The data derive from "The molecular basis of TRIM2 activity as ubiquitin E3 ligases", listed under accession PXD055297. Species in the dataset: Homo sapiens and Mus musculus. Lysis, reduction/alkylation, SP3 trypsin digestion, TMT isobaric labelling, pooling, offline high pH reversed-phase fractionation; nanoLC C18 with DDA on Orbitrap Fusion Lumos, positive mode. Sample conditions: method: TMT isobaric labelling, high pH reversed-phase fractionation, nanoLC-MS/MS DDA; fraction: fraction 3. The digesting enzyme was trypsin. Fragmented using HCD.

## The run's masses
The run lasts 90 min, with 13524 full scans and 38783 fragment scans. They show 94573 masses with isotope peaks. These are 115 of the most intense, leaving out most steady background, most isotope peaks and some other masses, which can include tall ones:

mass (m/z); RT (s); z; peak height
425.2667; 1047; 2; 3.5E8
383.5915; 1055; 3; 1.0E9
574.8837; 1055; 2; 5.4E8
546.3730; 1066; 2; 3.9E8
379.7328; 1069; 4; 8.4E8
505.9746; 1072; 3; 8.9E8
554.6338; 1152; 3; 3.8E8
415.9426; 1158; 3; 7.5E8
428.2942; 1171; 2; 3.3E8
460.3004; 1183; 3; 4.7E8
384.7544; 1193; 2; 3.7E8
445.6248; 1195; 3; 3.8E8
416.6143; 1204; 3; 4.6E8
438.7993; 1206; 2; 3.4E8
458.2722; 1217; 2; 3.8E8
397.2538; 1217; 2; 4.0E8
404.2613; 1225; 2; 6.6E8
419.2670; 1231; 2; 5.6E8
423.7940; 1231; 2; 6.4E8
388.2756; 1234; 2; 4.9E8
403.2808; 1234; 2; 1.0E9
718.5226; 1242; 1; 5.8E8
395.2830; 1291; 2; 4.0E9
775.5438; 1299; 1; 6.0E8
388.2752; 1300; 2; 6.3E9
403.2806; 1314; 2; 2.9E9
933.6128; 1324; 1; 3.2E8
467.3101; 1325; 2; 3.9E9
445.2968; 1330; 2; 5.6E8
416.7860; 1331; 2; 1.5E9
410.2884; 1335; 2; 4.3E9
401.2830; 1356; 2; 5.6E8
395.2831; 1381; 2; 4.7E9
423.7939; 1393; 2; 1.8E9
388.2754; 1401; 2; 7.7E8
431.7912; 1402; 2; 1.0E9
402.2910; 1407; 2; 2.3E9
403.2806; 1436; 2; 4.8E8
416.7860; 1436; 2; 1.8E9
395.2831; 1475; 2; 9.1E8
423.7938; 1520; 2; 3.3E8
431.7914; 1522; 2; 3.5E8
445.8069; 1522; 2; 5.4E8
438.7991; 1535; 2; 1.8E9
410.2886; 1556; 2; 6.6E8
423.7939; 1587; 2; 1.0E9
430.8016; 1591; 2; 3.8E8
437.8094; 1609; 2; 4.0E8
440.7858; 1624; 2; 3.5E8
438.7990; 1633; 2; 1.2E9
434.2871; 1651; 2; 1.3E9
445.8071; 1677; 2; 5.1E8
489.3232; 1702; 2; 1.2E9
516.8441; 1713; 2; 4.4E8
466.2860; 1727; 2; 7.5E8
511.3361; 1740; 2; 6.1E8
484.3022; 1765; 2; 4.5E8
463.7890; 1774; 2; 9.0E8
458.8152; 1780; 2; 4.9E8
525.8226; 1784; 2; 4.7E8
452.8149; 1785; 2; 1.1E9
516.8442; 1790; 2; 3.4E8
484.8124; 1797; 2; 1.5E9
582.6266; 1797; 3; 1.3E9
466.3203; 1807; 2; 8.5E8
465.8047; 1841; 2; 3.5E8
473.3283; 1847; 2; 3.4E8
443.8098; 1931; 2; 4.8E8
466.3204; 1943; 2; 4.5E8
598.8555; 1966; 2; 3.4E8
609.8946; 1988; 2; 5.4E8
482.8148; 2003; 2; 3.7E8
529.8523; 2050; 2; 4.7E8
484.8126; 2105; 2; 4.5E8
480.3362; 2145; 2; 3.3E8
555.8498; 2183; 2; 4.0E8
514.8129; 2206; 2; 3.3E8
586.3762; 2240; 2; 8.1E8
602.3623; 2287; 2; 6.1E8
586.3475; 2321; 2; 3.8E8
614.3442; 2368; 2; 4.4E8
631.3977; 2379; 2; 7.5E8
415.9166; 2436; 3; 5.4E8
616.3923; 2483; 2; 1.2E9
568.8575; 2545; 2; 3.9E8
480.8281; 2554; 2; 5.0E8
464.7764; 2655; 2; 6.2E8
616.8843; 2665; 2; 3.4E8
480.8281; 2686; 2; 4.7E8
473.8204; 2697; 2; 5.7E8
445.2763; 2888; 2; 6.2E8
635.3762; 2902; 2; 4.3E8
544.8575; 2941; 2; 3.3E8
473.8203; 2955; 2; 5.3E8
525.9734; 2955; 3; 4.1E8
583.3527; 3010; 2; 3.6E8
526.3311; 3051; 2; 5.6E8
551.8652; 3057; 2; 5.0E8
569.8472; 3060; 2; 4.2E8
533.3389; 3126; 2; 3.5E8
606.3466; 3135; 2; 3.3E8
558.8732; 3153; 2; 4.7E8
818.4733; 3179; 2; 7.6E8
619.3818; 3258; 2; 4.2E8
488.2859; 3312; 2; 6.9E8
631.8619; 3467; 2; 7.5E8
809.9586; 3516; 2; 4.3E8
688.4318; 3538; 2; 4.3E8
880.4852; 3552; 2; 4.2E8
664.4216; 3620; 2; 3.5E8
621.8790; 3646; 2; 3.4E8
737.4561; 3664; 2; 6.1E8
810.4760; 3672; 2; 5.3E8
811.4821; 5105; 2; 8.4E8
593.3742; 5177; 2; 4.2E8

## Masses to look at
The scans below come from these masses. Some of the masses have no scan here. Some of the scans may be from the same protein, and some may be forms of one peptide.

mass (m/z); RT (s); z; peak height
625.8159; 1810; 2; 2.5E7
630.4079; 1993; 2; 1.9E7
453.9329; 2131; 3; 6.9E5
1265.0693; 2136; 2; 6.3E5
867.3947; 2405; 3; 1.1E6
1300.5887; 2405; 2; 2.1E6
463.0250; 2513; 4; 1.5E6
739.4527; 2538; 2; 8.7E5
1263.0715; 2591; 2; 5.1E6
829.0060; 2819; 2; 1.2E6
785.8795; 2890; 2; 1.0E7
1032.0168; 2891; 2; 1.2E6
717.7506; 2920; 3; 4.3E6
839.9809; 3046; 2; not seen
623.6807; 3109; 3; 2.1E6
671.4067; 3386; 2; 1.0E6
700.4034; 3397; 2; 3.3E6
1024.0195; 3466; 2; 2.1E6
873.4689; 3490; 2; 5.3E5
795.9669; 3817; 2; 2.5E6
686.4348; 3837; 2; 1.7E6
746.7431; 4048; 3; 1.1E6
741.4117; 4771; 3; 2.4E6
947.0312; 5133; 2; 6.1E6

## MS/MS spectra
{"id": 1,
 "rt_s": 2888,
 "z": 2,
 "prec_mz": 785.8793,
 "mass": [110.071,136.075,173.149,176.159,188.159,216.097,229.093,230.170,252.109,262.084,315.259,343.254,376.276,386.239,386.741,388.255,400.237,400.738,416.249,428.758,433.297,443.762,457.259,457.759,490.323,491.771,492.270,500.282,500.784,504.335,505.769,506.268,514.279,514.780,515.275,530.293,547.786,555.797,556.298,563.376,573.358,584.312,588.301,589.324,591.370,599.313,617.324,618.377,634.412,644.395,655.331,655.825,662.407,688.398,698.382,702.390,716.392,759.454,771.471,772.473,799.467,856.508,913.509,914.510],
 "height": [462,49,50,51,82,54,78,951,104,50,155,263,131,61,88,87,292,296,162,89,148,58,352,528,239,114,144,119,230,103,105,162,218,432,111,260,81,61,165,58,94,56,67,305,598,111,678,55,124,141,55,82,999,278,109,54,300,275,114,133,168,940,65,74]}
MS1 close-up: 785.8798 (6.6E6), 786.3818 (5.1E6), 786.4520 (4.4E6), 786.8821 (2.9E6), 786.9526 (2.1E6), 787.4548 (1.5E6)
Sequence: [TMT6plex]-LFTAHNNM[Oxidation]TNY (very strong)
Labelled peaks:
ion	m/z
b1	343.254
b2	490.323
b3	591.370
b4	662.407
b5	799.467
b5^2	400.237
b6	913.509
b6^2	457.259
b7^2	514.279
b3-18	573.358
b4-18	644.395
b7-17^2	505.769
a1	315.259
a3	563.376
a4	634.412
a5	771.471
immonium H	110.071
immonium Y	136.075
tag ion	230.170
b5^2 13C	400.738
b6 13C	914.510

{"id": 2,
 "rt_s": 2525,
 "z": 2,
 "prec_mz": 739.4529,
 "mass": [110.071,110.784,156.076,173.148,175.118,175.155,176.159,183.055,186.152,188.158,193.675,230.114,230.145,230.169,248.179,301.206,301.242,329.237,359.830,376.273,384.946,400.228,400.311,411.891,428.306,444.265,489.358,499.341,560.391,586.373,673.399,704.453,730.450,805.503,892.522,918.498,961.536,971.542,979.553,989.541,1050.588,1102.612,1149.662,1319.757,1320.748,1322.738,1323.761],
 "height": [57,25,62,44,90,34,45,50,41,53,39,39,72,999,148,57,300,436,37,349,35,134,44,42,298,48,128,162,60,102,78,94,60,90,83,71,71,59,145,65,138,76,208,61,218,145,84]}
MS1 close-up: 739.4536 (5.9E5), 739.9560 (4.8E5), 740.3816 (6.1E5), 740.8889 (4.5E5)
Sequence: [TMT6plex]-VVASSTGSALK[TMT6plex] (very strong)
Labelled peaks:
ion	m/z
y1	376.273
y2	489.358
y3	560.391
y5	704.453
y6	805.503
y7	892.522
y8	979.553
y9	1050.588
y10	1149.662
b1	329.237
b2	428.306
b3	499.341
b4	586.373
b5	673.399
b8	918.498
b9	989.541
b10	1102.612
y8-18	961.536
b9-18	971.542
a1	301.242
a2	400.311
parent-18^2	730.450
tag ion	230.169

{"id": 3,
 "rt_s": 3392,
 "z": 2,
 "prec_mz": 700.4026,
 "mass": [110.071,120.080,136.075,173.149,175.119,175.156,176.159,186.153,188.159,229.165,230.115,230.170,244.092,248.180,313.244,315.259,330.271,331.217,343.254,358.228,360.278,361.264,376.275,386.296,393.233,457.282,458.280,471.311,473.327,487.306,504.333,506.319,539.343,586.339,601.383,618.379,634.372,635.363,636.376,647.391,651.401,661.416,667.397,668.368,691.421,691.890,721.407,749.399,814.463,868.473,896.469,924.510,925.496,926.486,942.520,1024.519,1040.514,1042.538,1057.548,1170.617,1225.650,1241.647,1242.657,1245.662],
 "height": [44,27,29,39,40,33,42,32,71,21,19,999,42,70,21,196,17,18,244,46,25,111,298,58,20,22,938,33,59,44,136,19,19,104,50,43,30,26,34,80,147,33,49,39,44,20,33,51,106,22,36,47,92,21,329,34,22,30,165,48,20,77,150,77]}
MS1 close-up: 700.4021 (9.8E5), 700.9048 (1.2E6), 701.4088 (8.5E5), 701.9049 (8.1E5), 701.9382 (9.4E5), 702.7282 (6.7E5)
Sequence: [TMT6plex]-LN[Deamidated]QYFQK[TMT6plex] (very strong)
Labelled peaks:
ion	m/z
y1	376.275
y2	504.333
y3	651.401
y4	814.463
y5	942.520
y6	1057.548
b1	343.254
b2	458.280
b3	586.339
b4	749.399
b5	896.469
b6	1024.519
y2-17	487.306
y3-17	634.372
y5-17	925.496
y6-17	1040.514
a1	315.259
a4	721.407
a5	868.473
parent-17^2	691.890
int. N[Deamidated]Q	244.092
immonium F	120.080
immonium Y	136.075
tag ion	230.170

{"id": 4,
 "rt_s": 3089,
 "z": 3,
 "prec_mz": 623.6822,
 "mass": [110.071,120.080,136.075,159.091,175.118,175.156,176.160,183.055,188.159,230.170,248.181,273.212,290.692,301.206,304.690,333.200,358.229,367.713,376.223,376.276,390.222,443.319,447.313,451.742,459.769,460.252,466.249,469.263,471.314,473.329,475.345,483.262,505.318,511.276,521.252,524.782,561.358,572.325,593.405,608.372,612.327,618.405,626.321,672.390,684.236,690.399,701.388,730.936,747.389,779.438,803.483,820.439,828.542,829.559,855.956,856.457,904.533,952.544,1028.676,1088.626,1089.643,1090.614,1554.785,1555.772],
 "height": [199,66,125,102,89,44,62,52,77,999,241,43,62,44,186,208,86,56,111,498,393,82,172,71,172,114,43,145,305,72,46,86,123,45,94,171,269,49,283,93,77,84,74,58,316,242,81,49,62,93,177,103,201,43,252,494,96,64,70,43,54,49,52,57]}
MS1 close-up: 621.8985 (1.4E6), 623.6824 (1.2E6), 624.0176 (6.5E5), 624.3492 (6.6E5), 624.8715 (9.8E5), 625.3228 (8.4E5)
Sequence: [TMT6plex]-AGLHGNWTLENAK[TMT6plex] (very strong)
Labelled peaks:
ion	m/z
y1	376.276
y2	447.313
y3	561.358
y4	690.399
y5	803.483
y6	904.533
y7	1090.614
b1	301.206
b2	358.229
b3	471.314
b4	608.372
b4^2	304.690
b5^2	333.200
b6	779.438
b6^2	390.222
b7^2	483.262
b12^2	747.389
y4-18	672.390
b8-18^2	524.782
a1	273.212
a3	443.319
immonium H	110.071
immonium W	159.091
tag ion	230.170

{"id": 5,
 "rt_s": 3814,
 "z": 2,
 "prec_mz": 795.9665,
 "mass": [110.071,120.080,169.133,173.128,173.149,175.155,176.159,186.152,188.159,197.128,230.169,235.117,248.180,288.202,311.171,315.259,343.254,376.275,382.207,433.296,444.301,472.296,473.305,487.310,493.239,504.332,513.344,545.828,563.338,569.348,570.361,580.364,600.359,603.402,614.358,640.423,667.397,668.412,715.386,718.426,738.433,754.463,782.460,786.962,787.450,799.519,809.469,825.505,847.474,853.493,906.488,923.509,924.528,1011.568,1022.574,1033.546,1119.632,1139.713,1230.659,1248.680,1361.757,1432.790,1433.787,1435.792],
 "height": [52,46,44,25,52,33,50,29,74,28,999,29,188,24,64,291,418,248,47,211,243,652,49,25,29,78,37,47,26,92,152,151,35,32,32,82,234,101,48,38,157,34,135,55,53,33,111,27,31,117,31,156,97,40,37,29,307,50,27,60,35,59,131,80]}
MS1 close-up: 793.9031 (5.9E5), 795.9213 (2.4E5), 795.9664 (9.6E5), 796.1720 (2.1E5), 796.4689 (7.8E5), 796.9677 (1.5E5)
Sequence: [TMT6plex]-LEPVNAASFGK[TMT6plex] (very strong)
Labelled peaks:
ion	m/z
y1	376.275
y2	433.296
y3	580.364
y4	667.397
y5	738.433
y6	809.469
y7	923.509
y8	1022.574
y9	1119.632
y10	1248.680
b1	343.254
b2	472.296
b3	569.348
b4	668.412
b5	782.460
b6	853.493
b7	924.528
b8	1011.568
y3-17	563.338
y7-17	906.488
y10-18	1230.659
a1	315.259
a2	444.301
a4	640.423
a5	754.463
a6	825.505
parent-18^2	786.962
parent-17^2	787.450
int. PV-28	169.133
int. PV	197.128
int. PVN	311.171
int. PVNA	382.207
immonium F	120.080
tag ion	230.169

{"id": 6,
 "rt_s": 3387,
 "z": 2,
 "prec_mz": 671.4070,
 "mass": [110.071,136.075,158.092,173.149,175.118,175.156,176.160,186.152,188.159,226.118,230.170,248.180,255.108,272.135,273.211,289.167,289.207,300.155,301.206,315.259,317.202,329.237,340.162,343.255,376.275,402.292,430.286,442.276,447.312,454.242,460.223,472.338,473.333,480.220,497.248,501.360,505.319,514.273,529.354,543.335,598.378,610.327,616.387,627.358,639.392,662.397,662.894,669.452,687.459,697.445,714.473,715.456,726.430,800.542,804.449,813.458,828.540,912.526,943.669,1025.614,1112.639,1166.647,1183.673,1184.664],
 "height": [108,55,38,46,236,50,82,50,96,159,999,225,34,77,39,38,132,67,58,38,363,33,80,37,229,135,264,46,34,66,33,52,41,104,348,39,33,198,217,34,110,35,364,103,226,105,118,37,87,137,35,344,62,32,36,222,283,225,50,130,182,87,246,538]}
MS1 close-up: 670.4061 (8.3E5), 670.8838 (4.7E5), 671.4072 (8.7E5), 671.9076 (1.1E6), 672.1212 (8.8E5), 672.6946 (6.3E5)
Sequence: [TMT6plex]-SIVSVLPQNR (very strong)
Labelled peaks:
ion	m/z
y1	175.118
y4	514.273
y5	627.358
y6	726.430
y7	813.458
y8	912.526
y9	1025.614
b1	317.202
b2	430.286
b3	529.354
b4	616.387
b5	715.456
b6	828.540
y1-17	158.092
y2-17	272.135
y4-17	497.248
y5-17	610.327
b4-18	598.378
b5-18	697.445
a1	289.207
a2	402.292
a3	501.360
a5	687.459
a6	800.542
parent-18^2	662.397
parent-17^2	662.894
int. PQ	226.118
int. PQN	340.162
tag ion	230.170

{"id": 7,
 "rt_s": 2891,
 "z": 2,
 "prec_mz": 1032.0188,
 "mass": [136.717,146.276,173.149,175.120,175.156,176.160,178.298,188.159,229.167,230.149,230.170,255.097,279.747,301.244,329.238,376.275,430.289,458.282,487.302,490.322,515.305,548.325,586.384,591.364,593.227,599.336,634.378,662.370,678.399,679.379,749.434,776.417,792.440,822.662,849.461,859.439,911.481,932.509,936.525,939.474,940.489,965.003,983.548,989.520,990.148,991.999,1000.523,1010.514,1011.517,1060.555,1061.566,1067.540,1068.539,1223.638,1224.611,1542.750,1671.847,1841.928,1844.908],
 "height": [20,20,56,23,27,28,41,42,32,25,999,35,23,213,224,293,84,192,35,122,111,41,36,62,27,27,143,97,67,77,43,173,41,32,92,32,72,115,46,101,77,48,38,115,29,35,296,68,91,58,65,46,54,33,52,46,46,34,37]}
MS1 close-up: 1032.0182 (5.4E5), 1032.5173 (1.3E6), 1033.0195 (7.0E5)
Sequence: [TMT6plex]-VEGFNYAGM[Oxidation]GNSTNK[TMT6plex] (very strong)
Labelled peaks:
ion	m/z
y1	376.275
y2	490.322
y3	591.364
y4	678.399
y5	792.440
y6	849.461
b1	329.238
b2	458.282
b3	515.305
b4	662.370
b5	776.417
b6	939.474
b7	1010.514
b8	1067.540
y8-64	989.520
y9-64	1060.555
a1	301.244
a2	430.289
a3	487.302
a4	634.378
a6	911.481
tag ion	230.170
y9-64 13C	1061.566
b8 13C	1068.539

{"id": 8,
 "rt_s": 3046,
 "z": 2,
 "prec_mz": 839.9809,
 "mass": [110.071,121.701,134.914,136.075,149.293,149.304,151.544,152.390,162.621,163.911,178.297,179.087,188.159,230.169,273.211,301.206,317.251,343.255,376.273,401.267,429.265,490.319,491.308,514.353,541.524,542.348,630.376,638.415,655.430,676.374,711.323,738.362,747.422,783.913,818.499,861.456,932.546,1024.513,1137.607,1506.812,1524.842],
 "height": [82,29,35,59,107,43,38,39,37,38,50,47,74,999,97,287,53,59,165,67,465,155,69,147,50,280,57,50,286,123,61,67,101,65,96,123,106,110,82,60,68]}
Sequence: [TMT6plex]-AQILYNAGENK[TMT6plex] (very strong)
Labelled peaks:
ion	m/z
y1	376.273
y2	490.319
y4	676.374
y5	747.422
y6	861.456
y7	1024.513
y8	1137.607
b1	301.206
b2	429.265
b3	542.348
b4	655.430
b5	818.499
b6	932.546
b4-17	638.415
a1	273.211
a2	401.267
a3	514.353
immonium Y	136.075
tag ion	230.169

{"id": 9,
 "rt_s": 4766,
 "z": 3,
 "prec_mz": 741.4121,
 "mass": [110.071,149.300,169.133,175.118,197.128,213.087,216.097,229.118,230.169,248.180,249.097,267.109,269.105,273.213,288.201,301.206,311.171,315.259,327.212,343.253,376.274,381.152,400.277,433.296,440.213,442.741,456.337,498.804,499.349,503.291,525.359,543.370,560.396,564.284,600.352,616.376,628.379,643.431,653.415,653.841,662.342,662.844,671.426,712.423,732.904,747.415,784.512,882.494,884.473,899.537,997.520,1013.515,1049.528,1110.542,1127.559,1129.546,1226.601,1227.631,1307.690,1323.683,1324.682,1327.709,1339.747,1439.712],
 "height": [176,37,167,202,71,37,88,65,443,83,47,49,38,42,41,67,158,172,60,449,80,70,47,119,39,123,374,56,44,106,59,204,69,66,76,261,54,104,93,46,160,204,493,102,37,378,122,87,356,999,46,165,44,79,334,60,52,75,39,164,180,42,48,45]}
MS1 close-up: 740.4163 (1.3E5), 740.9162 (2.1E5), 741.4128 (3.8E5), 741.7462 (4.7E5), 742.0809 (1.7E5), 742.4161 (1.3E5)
Sequence: [TMT6plex]-IISQLDPVNEHMLNTIR (very strong)
Labelled peaks:
ion	m/z
y1	175.118
y2	288.201
y4	503.291
y5	616.376
y6	747.415
y7	884.473
y7^2	442.741
y8	1013.515
y9	1127.559
y9^2	564.284
y11	1323.683
y11^2	662.342
b1	343.253
b2	456.337
b3	543.370
b4	671.426
b5	784.512
b6	899.537
y9-17	1110.542
b3-18	525.359
b4-18	653.415
a1	315.259
a4	643.431
int. PV-28	169.133
int. PV	197.128
int. DP	213.087
int. SQ	216.097
int. LD	229.118
int. EH-18	249.097
int. EH	267.109
int. HM	269.105
int. PVN	311.171
int. NEH	381.152
int. PVNE	440.213
immonium H	110.071
tag ion	230.169
y11^2 13C	662.844
y11 13C	1324.682

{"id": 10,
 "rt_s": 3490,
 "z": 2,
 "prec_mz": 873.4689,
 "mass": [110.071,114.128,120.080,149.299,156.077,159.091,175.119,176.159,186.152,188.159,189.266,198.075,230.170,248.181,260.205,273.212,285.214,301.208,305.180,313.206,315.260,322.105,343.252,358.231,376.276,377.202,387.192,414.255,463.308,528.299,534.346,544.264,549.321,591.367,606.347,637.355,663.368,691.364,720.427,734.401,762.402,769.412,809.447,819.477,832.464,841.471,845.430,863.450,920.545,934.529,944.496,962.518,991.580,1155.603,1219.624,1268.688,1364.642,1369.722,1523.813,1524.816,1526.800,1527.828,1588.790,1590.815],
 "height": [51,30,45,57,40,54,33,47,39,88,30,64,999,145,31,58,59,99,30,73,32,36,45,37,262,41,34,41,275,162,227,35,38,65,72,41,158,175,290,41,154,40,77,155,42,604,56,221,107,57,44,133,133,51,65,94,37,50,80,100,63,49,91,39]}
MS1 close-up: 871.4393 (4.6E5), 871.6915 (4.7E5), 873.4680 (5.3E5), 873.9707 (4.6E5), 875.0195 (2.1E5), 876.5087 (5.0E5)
Sequence: [TMT6plex]-M[Oxidation]TNYATVWASK[TMT6plex] (very strong)
Labelled peaks:
ion	m/z
y1	376.276
y2	463.308
y3	534.346
y4	720.427
y6	920.545
y7	991.580
y9	1268.688
y10	1369.722
b1	377.202
b2-64	414.255
b3-64	528.299
b4-64	691.364
b5-64	762.402
b6-64	863.450
b7-64	962.518
parent-64^2	841.471
immonium W	159.091
tag ion	230.170

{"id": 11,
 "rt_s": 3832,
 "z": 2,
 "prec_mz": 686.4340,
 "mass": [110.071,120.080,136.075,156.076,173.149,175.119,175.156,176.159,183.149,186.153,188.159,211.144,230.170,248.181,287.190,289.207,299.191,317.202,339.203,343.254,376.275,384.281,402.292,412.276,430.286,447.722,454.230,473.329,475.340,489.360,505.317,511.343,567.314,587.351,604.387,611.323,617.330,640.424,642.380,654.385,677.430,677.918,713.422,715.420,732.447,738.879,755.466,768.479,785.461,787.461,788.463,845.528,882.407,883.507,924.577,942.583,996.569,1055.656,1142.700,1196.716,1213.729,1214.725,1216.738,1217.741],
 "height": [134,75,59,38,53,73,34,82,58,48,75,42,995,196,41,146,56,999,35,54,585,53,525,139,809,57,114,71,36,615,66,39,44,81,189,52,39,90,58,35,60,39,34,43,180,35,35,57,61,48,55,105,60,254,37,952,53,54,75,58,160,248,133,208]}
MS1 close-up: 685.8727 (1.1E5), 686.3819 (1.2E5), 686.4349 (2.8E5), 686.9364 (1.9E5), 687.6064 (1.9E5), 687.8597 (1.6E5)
Sequence: [TMT6plex]-SIPLQDLK[TMT6plex] (very strong)
Labelled peaks:
ion	m/z
y1	376.275
y2	489.360
y3	604.387
y4	732.447
y5	845.528
y6	942.583
b1	317.202
b2	430.286
b4	640.424
b5	768.479
b6	883.507
y4-17	715.420
y6-18	924.577
b2-18	412.276
a1	289.207
a2	402.292
parent-18^2	677.430
parent-17^2	677.918
int. IP-28	183.149
int. IP	211.144
int. PLQ	339.203
int. PLQD	454.230
int. PLQDL	567.314
tag ion	230.170

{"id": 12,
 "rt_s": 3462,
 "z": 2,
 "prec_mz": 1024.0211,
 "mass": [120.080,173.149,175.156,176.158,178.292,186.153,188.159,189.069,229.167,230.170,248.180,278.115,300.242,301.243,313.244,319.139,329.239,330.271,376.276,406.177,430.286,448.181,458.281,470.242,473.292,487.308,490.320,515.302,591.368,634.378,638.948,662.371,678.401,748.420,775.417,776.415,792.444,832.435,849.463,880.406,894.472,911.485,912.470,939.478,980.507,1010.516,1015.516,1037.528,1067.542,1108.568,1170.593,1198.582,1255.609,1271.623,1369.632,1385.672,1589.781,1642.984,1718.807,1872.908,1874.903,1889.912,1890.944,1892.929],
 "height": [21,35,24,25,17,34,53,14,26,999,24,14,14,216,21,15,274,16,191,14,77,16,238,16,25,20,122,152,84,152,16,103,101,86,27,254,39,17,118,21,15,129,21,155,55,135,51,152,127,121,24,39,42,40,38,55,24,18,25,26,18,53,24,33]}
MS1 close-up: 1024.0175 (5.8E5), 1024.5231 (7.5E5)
Against scan 7, this peptide measures about 16.00 Da lighter. Shared peaks include scan 7's b7, b8, y1, y2, y3, y4, y5 and y6.
Sequence: [TMT6plex]-VEGFNYAGMGNSTNK[TMT6plex] (very strong)
Labelled peaks:
ion	m/z
y1	376.276
y2	490.320
y3	591.368
y4	678.401
y5	792.444
y6	849.463
y7	980.507
y8	1037.528
y9	1108.568
y10	1271.623
y11	1385.672
y14	1718.807
b1	329.239
b2	458.281
b3	515.302
b4	662.371
b5	776.415
b6	939.478
b7	1010.516
b8	1067.542
b9	1198.582
b10	1255.609
b11	1369.632
y2-17	473.292
y5-17	775.417
y6-17	832.435
a1	301.243
a2	430.286
a3	487.308
a4	634.378
a5	748.420
a6	911.485
parent-17^2	1015.516
int. GM	189.069
int. NY	278.115
int. GFN	319.139
int. EGFN	448.181
immonium F	120.080
tag ion	230.170

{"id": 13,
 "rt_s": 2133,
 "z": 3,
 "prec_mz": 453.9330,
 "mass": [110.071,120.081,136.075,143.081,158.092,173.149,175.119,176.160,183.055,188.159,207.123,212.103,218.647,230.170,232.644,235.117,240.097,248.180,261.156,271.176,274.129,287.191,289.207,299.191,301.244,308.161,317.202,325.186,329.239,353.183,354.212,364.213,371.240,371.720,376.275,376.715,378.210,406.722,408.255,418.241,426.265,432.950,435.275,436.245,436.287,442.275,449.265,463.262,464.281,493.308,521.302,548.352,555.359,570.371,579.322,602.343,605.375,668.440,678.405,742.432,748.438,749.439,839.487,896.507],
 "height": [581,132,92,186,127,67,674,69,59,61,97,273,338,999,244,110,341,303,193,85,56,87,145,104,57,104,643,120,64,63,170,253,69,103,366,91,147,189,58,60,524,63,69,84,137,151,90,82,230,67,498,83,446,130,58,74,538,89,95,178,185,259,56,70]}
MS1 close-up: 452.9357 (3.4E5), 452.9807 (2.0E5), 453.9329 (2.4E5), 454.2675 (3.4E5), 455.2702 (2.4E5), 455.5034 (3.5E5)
Sequence: [TMT6plex]-PHGPHGLFLR (very strong)
Labelled peaks:
ion	m/z
y1	175.119
y4	548.352
y5	605.375
y6	742.432
y6^2	371.720
y7	839.487
y8	896.507
b2	464.281
b2^2	232.644
b3	521.302
b3^2	261.156
b5^2	378.210
b6^2	406.722
b7^2	463.262
y1-17	158.092
y2-17	271.176
y3-17	418.241
a2	436.287
a3	493.308
immonium H	110.071
immonium F	120.081
tag ion	230.170

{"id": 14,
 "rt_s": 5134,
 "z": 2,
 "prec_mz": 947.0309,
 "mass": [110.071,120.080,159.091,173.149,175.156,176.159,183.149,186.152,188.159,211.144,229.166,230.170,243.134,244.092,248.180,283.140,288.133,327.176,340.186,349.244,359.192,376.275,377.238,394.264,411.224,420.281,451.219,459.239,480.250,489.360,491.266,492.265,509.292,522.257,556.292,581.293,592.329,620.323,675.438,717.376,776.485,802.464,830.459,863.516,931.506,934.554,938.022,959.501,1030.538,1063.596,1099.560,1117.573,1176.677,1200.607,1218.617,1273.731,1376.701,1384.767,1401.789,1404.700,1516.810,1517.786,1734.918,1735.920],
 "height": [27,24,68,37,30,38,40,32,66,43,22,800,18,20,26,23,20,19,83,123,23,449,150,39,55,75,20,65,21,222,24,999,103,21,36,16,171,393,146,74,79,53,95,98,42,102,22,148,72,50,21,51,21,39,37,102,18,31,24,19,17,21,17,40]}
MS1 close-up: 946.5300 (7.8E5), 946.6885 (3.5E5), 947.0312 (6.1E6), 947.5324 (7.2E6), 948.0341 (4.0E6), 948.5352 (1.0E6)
Sequence: [TMT6plex]-FDQPLEASTWLK[TMT6plex] (very strong)
Labelled peaks:
ion	m/z
y1	376.275
y2	489.360
y3	675.438
y4	776.485
y5	863.516
y6	934.554
y7	1063.596
y8	1176.677
y9	1273.731
y10	1401.789
y11	1516.810
b1	377.238
b2	492.265
b3	620.323
b4	717.376
b5	830.459
b6	959.501
b7	1030.538
b8	1117.573
b9	1218.617
b10	1404.700
b11	1517.786
y10-17	1384.767
b8-18	1099.560
b9-18	1200.607
a1	349.244
a3	592.329
a5	802.464
a6	931.506
a10	1376.701
parent-18^2	938.022
int. PL-28	183.149
int. PL	211.144
int. LE	243.134
int. DQ	244.092
int. TW	288.133
int. PLE	340.186
int. PLEA	411.224
immonium F	120.080
immonium W	159.091
tag ion	230.170

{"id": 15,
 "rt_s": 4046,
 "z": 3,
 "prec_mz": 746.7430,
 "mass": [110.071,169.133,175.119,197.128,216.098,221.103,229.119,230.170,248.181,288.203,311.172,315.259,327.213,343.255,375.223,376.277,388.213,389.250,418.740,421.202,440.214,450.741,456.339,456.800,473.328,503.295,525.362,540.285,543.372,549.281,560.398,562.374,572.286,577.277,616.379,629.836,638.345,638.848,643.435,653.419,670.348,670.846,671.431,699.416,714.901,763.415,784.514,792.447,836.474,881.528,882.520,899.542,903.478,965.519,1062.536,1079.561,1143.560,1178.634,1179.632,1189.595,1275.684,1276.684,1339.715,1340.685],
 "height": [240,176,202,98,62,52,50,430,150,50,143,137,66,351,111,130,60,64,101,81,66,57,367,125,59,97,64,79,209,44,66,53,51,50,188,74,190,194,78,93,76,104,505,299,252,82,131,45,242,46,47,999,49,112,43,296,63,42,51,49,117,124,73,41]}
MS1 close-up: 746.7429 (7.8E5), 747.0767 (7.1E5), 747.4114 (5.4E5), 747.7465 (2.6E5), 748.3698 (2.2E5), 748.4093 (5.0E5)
Compared with scan 9, the neutral mass is about 15.99 Da heavier. Recurring here: that scan's b3, b4, b5, b6, y1, y2, y4 and y5. Moved by the same mass, divided by the ion's charge: scan 9's y6 to 763.415, y7^2 to 450.741, y9 to 1143.560, y9^2 to 572.286, y11^2 to 670.348.
Sequence: [TMT6plex]-IISQLDPVNEHM[Oxidation]LNTIR (very strong)
Labelled peaks:
ion	m/z
y1	175.119
y2	288.203
y3	389.250
y4	503.295
y5	616.379
y6	763.415
y7^2	450.741
y9	1143.560
y9^2	572.286
y11^2	670.348
b1	343.255
b2	456.339
b3	543.372
b4	671.431
b5	784.514
b6	899.542
y6-64	699.416
y7-64	836.474
y7-64^2	418.740
y8-64	965.519
y9-64	1079.561
y9-64^2	540.285
y10-64	1178.634
y11-64	1275.684
y11-64^2	638.345
b3-18	525.362
b4-18	653.419
b6-18	881.528
b6-17	882.520
a1	315.259
a4	643.435
int. PV-28	169.133
int. PV	197.128
int. SQ	216.098
int. LD	229.119
int. PVN	311.172
int. PVNE	440.214
int. PVNEH	577.277
immonium H	110.071
tag ion	230.170
y11-64^2 13C	638.848
y11^2 13C	670.846
y10-64 13C	1179.632
y11-64 13C	1276.684

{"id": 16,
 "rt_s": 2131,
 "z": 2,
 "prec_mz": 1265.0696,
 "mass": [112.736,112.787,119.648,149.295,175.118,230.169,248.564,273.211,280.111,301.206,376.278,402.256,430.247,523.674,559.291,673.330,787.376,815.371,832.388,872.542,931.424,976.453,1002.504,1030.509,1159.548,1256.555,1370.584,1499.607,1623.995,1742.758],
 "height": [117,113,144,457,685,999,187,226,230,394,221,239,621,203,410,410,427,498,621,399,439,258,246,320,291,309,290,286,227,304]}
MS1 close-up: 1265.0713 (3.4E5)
Sequence: [TMT6plex]-AEENNSGVESSGYGSPGPTW[Trp->Kynurenin]DR (moderate)
Labelled peaks:
ion	m/z
y1	175.118
y7	832.388
y9	976.453
y13	1370.584
y17	1742.758
b1	301.206
b2	430.247
b3	559.291
b4	673.330
b5	787.376
b7	931.424
b8	1030.509
b9	1159.548
y7-17	815.371
a1	273.211
a2	402.256
a8	1002.504
parent-17^2	1256.555
tag ion	230.169

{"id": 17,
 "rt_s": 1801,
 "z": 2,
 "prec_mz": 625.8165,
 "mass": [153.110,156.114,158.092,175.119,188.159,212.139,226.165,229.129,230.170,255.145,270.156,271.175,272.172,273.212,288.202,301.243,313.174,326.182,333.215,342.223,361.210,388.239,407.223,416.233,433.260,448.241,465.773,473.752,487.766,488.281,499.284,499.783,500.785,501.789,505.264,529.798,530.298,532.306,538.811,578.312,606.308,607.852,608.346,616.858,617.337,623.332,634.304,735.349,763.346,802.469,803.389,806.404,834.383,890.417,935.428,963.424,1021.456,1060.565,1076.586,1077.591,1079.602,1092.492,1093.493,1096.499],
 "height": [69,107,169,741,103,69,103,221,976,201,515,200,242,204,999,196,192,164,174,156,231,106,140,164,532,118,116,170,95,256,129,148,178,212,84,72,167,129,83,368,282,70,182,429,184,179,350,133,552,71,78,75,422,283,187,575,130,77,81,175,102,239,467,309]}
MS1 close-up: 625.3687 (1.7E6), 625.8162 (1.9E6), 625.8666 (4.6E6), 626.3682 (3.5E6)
Sequence: [TMT6plex]-MSGEEAEIR (very strong)
Labelled peaks:
ion	m/z
y1	175.119
y2	288.202
y4	488.281
y7	803.389
y8	890.417
b1	361.210
b2	448.241
b3	505.264
b4	634.304
b5	763.346
b6	834.383
b7	963.424
y1-17	158.092
y2-17	271.175
a1	333.215
a4	606.308
a5	735.349
a7	935.428
tag ion	230.170

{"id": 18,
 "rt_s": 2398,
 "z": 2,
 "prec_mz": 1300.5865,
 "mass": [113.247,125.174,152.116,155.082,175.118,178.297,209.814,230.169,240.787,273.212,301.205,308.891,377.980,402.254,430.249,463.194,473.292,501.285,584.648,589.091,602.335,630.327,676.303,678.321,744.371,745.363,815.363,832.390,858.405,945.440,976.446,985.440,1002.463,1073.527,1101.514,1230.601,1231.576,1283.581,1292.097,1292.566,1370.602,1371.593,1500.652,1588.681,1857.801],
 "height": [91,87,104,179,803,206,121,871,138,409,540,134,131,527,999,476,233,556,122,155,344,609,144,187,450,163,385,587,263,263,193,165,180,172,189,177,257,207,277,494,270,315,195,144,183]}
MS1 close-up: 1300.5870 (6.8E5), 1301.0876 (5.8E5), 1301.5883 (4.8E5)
Sequence: [TMT6plex]-AEAENNSGVESSGYGSPGPTW[Trp->Kynurenin]DR (strong)
Labelled peaks:
ion	m/z
y1	175.118
y5	678.321
y7	832.390
y9	976.446
y12	1283.581
y13	1370.602
b1	301.205
b2	430.249
b3	501.285
b4	630.327
b5	744.371
b6	858.405
b7	945.440
b8	1002.463
y3-17	463.194
y7-17	815.363
b8-17	985.440
a1	273.212
a2	402.254
a3	473.292
a4	602.335
int. PG	155.082
tag ion	230.169

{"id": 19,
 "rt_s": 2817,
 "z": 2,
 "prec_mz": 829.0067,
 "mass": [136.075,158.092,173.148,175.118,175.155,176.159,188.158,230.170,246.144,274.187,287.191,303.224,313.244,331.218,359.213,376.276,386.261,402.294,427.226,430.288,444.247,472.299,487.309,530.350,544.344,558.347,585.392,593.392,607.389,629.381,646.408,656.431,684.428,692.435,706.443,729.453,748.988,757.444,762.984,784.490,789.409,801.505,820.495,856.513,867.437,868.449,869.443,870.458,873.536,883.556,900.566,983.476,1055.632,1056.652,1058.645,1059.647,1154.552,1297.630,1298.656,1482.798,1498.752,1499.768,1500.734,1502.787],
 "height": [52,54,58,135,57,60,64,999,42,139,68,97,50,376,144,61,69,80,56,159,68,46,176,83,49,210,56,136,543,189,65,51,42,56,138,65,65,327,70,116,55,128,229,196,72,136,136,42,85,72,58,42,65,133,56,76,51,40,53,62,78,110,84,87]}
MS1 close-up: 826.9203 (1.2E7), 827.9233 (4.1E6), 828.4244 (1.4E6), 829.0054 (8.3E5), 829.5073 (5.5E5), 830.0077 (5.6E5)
Sequence: [TMT6plex]-TVGAAQVK[TMT6plex]PTLN (very strong)
Labelled peaks:
ion	m/z
y2	246.144
y4	444.247
y5	801.505
y6	900.566
b1	331.218
b2	430.288
b3	487.309
b4	558.347
b5	629.381
b6	757.444
b7	856.513
b8^2	607.389
b10^2	706.443
b11^2	762.984
y4-17	427.226
y5-17	784.490
y6-17	883.556
a1	303.224
a2	402.294
a4	530.350
a6	729.453
parent-17^2	820.495
int. QVK[TMT6plex]	585.392
int. AQVK[TMT6plex]	656.431
tag ion	230.170

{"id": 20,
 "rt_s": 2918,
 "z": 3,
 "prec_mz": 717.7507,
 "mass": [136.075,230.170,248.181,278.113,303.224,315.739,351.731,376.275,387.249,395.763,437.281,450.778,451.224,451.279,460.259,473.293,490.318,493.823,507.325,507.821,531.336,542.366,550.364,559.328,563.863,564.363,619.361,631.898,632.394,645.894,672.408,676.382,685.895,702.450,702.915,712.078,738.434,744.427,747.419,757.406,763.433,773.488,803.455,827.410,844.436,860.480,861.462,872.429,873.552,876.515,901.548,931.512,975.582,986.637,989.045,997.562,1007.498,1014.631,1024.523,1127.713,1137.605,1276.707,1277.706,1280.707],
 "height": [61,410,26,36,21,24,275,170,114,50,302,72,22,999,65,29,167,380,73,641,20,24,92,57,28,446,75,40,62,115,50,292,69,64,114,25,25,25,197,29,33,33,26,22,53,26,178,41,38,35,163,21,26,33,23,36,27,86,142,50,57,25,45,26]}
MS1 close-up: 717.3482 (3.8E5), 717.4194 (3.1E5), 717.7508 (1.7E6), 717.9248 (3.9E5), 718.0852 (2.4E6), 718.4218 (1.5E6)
Against scan 8, this peptide measures about 472.28 Da heavier. Recurring here: that scan's y1, y2, y4, y5, y6, y7 and y8. Shifted by that mass: scan 8's b1 to 773.488 (b3 here), b2 to 901.548 (b4 here), b3 to 1014.631 (b5 here), b4 to 1127.713 (b6 here).
Sequence: [TMT6plex]-K[TMT6plex]DAQILYNAGENK[TMT6plex] (very strong)
Labelled peaks:
ion	m/z
y1	376.275
y2	490.318
y3	619.361
y4	676.382
y5	747.419
y6	861.462
y7	1024.523
y8	1137.605
b2	702.450
b2^2	351.731
b3	773.488
b3^2	387.249
b4	901.548
b4^2	451.279
b5	1014.631
b5^2	507.821
b6	1127.713
b6^2	564.363
b7^2	645.894
b8^2	702.915
b9^2	738.434
y2-17	473.293
y6-17	844.436
y7-17	1007.498
a4	873.552
a5	986.637
parent-17^3	712.078
int. YN	278.113
immonium Y	136.075
tag ion	230.170

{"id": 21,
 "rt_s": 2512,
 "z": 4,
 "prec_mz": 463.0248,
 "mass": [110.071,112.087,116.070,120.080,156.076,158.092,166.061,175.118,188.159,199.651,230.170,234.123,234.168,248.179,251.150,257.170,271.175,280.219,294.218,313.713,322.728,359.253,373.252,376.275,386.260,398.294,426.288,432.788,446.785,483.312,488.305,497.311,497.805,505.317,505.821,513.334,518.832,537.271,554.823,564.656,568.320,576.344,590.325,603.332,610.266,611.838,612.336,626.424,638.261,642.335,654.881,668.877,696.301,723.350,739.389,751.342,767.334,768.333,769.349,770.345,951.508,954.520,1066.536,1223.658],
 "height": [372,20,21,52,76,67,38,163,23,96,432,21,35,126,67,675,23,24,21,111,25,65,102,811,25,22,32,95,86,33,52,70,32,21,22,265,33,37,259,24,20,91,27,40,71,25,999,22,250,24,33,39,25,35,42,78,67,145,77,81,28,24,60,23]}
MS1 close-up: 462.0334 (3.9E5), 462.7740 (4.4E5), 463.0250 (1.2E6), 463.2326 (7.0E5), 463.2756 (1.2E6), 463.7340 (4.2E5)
Sequence: [TMT6plex]-K[TMT6plex]GTFTDDLHK[TMT6plex] (very strong)
Labelled peaks:
ion	m/z
y1	376.275
y2	513.334
y2^2	257.170
y3^2	313.713
b1^2	294.218
b2^2	322.728
b3^2	373.252
b4^2	446.785
b5^2	497.311
b6^2	554.823
b7	1223.658
b7^2	612.336
b8^2	668.877
b5-18^2	488.305
int. LH	251.150
immonium H	110.071
immonium F	120.080
tag ion	230.170

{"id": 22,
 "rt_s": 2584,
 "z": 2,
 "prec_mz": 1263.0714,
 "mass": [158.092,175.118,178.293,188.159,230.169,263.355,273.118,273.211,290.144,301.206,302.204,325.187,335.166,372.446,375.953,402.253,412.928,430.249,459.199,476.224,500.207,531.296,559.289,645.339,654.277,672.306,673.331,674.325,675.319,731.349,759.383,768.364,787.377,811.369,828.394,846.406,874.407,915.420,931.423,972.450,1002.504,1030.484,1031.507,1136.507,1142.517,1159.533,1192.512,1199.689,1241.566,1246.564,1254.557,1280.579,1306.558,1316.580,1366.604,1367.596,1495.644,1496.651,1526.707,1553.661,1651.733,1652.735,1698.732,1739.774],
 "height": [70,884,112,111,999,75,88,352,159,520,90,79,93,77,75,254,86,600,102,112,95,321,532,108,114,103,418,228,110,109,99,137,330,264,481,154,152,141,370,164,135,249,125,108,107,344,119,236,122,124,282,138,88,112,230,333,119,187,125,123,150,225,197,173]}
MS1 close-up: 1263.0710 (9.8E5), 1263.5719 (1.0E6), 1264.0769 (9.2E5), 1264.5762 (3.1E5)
Sequence: [TMT6plex]-AEENNSGVESSGYGSPGPTWDR (very strong)
Labelled peaks:
ion	m/z
y1	175.118
y2	290.144
y3	476.224
y5	674.325
y6	731.349
y7	828.394
y8	915.420
y9	972.450
y13	1366.604
y14	1495.644
y16	1651.733
b1	301.206
b2	430.249
b3	559.289
b4	673.331
b5	787.377
b6	874.407
b7	931.423
b8	1030.484
b9	1159.533
b10	1246.564
b13	1553.661
y1-17	158.092
y2-17	273.118
y3-17	459.199
y7-17	811.369
b9-17	1142.517
b11-17	1316.580
a1	273.211
a2	402.253
a3	531.296
a4	645.339
a5	759.383
a6	846.406
a8	1002.504
parent-17^2	1254.557
tag ion	230.169
y13 13C	1367.596
y14 13C	1496.651
y16 13C	1652.735

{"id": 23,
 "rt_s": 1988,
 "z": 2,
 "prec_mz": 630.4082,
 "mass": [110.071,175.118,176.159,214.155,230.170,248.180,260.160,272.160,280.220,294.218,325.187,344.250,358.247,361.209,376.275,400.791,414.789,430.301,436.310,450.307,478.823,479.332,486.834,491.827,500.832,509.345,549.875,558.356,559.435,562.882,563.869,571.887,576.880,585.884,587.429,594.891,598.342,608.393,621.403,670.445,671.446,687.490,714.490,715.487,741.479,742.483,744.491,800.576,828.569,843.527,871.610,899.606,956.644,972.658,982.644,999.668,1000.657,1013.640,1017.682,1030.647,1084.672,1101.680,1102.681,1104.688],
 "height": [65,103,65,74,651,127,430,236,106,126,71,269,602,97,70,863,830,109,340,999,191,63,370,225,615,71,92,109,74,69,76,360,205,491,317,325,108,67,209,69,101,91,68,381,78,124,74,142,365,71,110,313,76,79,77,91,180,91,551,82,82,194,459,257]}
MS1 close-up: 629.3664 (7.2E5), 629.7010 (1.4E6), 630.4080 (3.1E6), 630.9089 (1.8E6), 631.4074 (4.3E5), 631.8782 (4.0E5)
Sequence: no reliable match

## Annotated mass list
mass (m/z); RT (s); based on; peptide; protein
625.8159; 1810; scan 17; [TMT6plex]-MSGEEAEIR; Dhx9
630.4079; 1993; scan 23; no label; -
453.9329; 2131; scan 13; [TMT6plex]-PHGPHGLFLR; Gpaa1
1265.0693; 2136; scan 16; [TMT6plex]-AEENNSGVESSGYGSPGPTW[Trp->Kynurenin]DR (uncertain); Dhx9, if the peptide is right
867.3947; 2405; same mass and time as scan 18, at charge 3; [TMT6plex]-AEAENNSGVESSGYGSPGPTW[Trp->Kynurenin]DR; a variant or close relative of Dhx9
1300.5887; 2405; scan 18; [TMT6plex]-AEAENNSGVESSGYGSPGPTW[Trp->Kynurenin]DR; a variant or close relative of Dhx9
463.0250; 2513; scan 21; [TMT6plex]-K[TMT6plex]GTFTDDLHK[TMT6plex]; Wnk2 (or a close relative)
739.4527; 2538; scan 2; [TMT6plex]-VVASSTGSALK[TMT6plex]; a variant or close relative of Wnk2
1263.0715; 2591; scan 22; [TMT6plex]-AEENNSGVESSGYGSPGPTWDR; Dhx9
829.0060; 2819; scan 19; [TMT6plex]-TVGAAQVK[TMT6plex]PTLN; Wnk2
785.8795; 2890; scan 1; [TMT6plex]-LFTAHNNM[Oxidation]TNY; Dhx9
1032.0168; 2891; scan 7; [TMT6plex]-VEGFNYAGM[Oxidation]GNSTNK[TMT6plex]; Dhx9
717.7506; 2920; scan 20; [TMT6plex]-K[TMT6plex]DAQILYNAGENK[TMT6plex]; Anxa3
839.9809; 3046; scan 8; [TMT6plex]-AQILYNAGENK[TMT6plex]; Anxa3
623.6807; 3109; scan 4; [TMT6plex]-AGLHGNWTLENAK[TMT6plex]; Dhx9
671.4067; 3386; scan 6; [TMT6plex]-SIVSVLPQNR; Scrn1
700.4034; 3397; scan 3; [TMT6plex]-LN[Deamidated]QYFQK[TMT6plex]; Dhx9
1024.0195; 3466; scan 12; [TMT6plex]-VEGFNYAGMGNSTNK[TMT6plex]; Dhx9
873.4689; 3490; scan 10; [TMT6plex]-M[Oxidation]TNYATVWASK[TMT6plex]; Dhx9
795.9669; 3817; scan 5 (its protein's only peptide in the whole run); [TMT6plex]-LEPVNAASFGK[TMT6plex]; Rfx1 (or a close relative) (rests on one peptide)
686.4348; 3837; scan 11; [TMT6plex]-SIPLQDLK[TMT6plex]; Dap3
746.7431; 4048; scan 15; [TMT6plex]-IISQLDPVNEHM[Oxidation]LNTIR; Dhx9
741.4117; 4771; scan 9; [TMT6plex]-IISQLDPVNEHMLNTIR; Dhx9
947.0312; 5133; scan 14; [TMT6plex]-FDQPLEASTWLK[TMT6plex]; Dap3

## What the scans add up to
- Scans 1, 3, 4, 7, 9, 10, 12, 15, 17, 18 and 22: 9 peptides of ATP-dependent RNA helicase A (Dhx9, O70133) or of its close relatives. Scan 16 may belong here too.
- Scans 2, 19 and 21: 3 peptides of Serine/threonine-protein kinase WNK2 (Wnk2, Q3UH66) or of its close relatives.
- Scans 8 and 20: 2 peptides of Annexin A3 (Anxa3, O35639). These scans cover residues 177-189 of its 323 residues.
- Scans 11 and 14: 2 peptides of Small ribosomal subunit protein mS29 (Dap3, Q9ER88). These scans cover residues 62-69 and 171-182 of its 391 residues.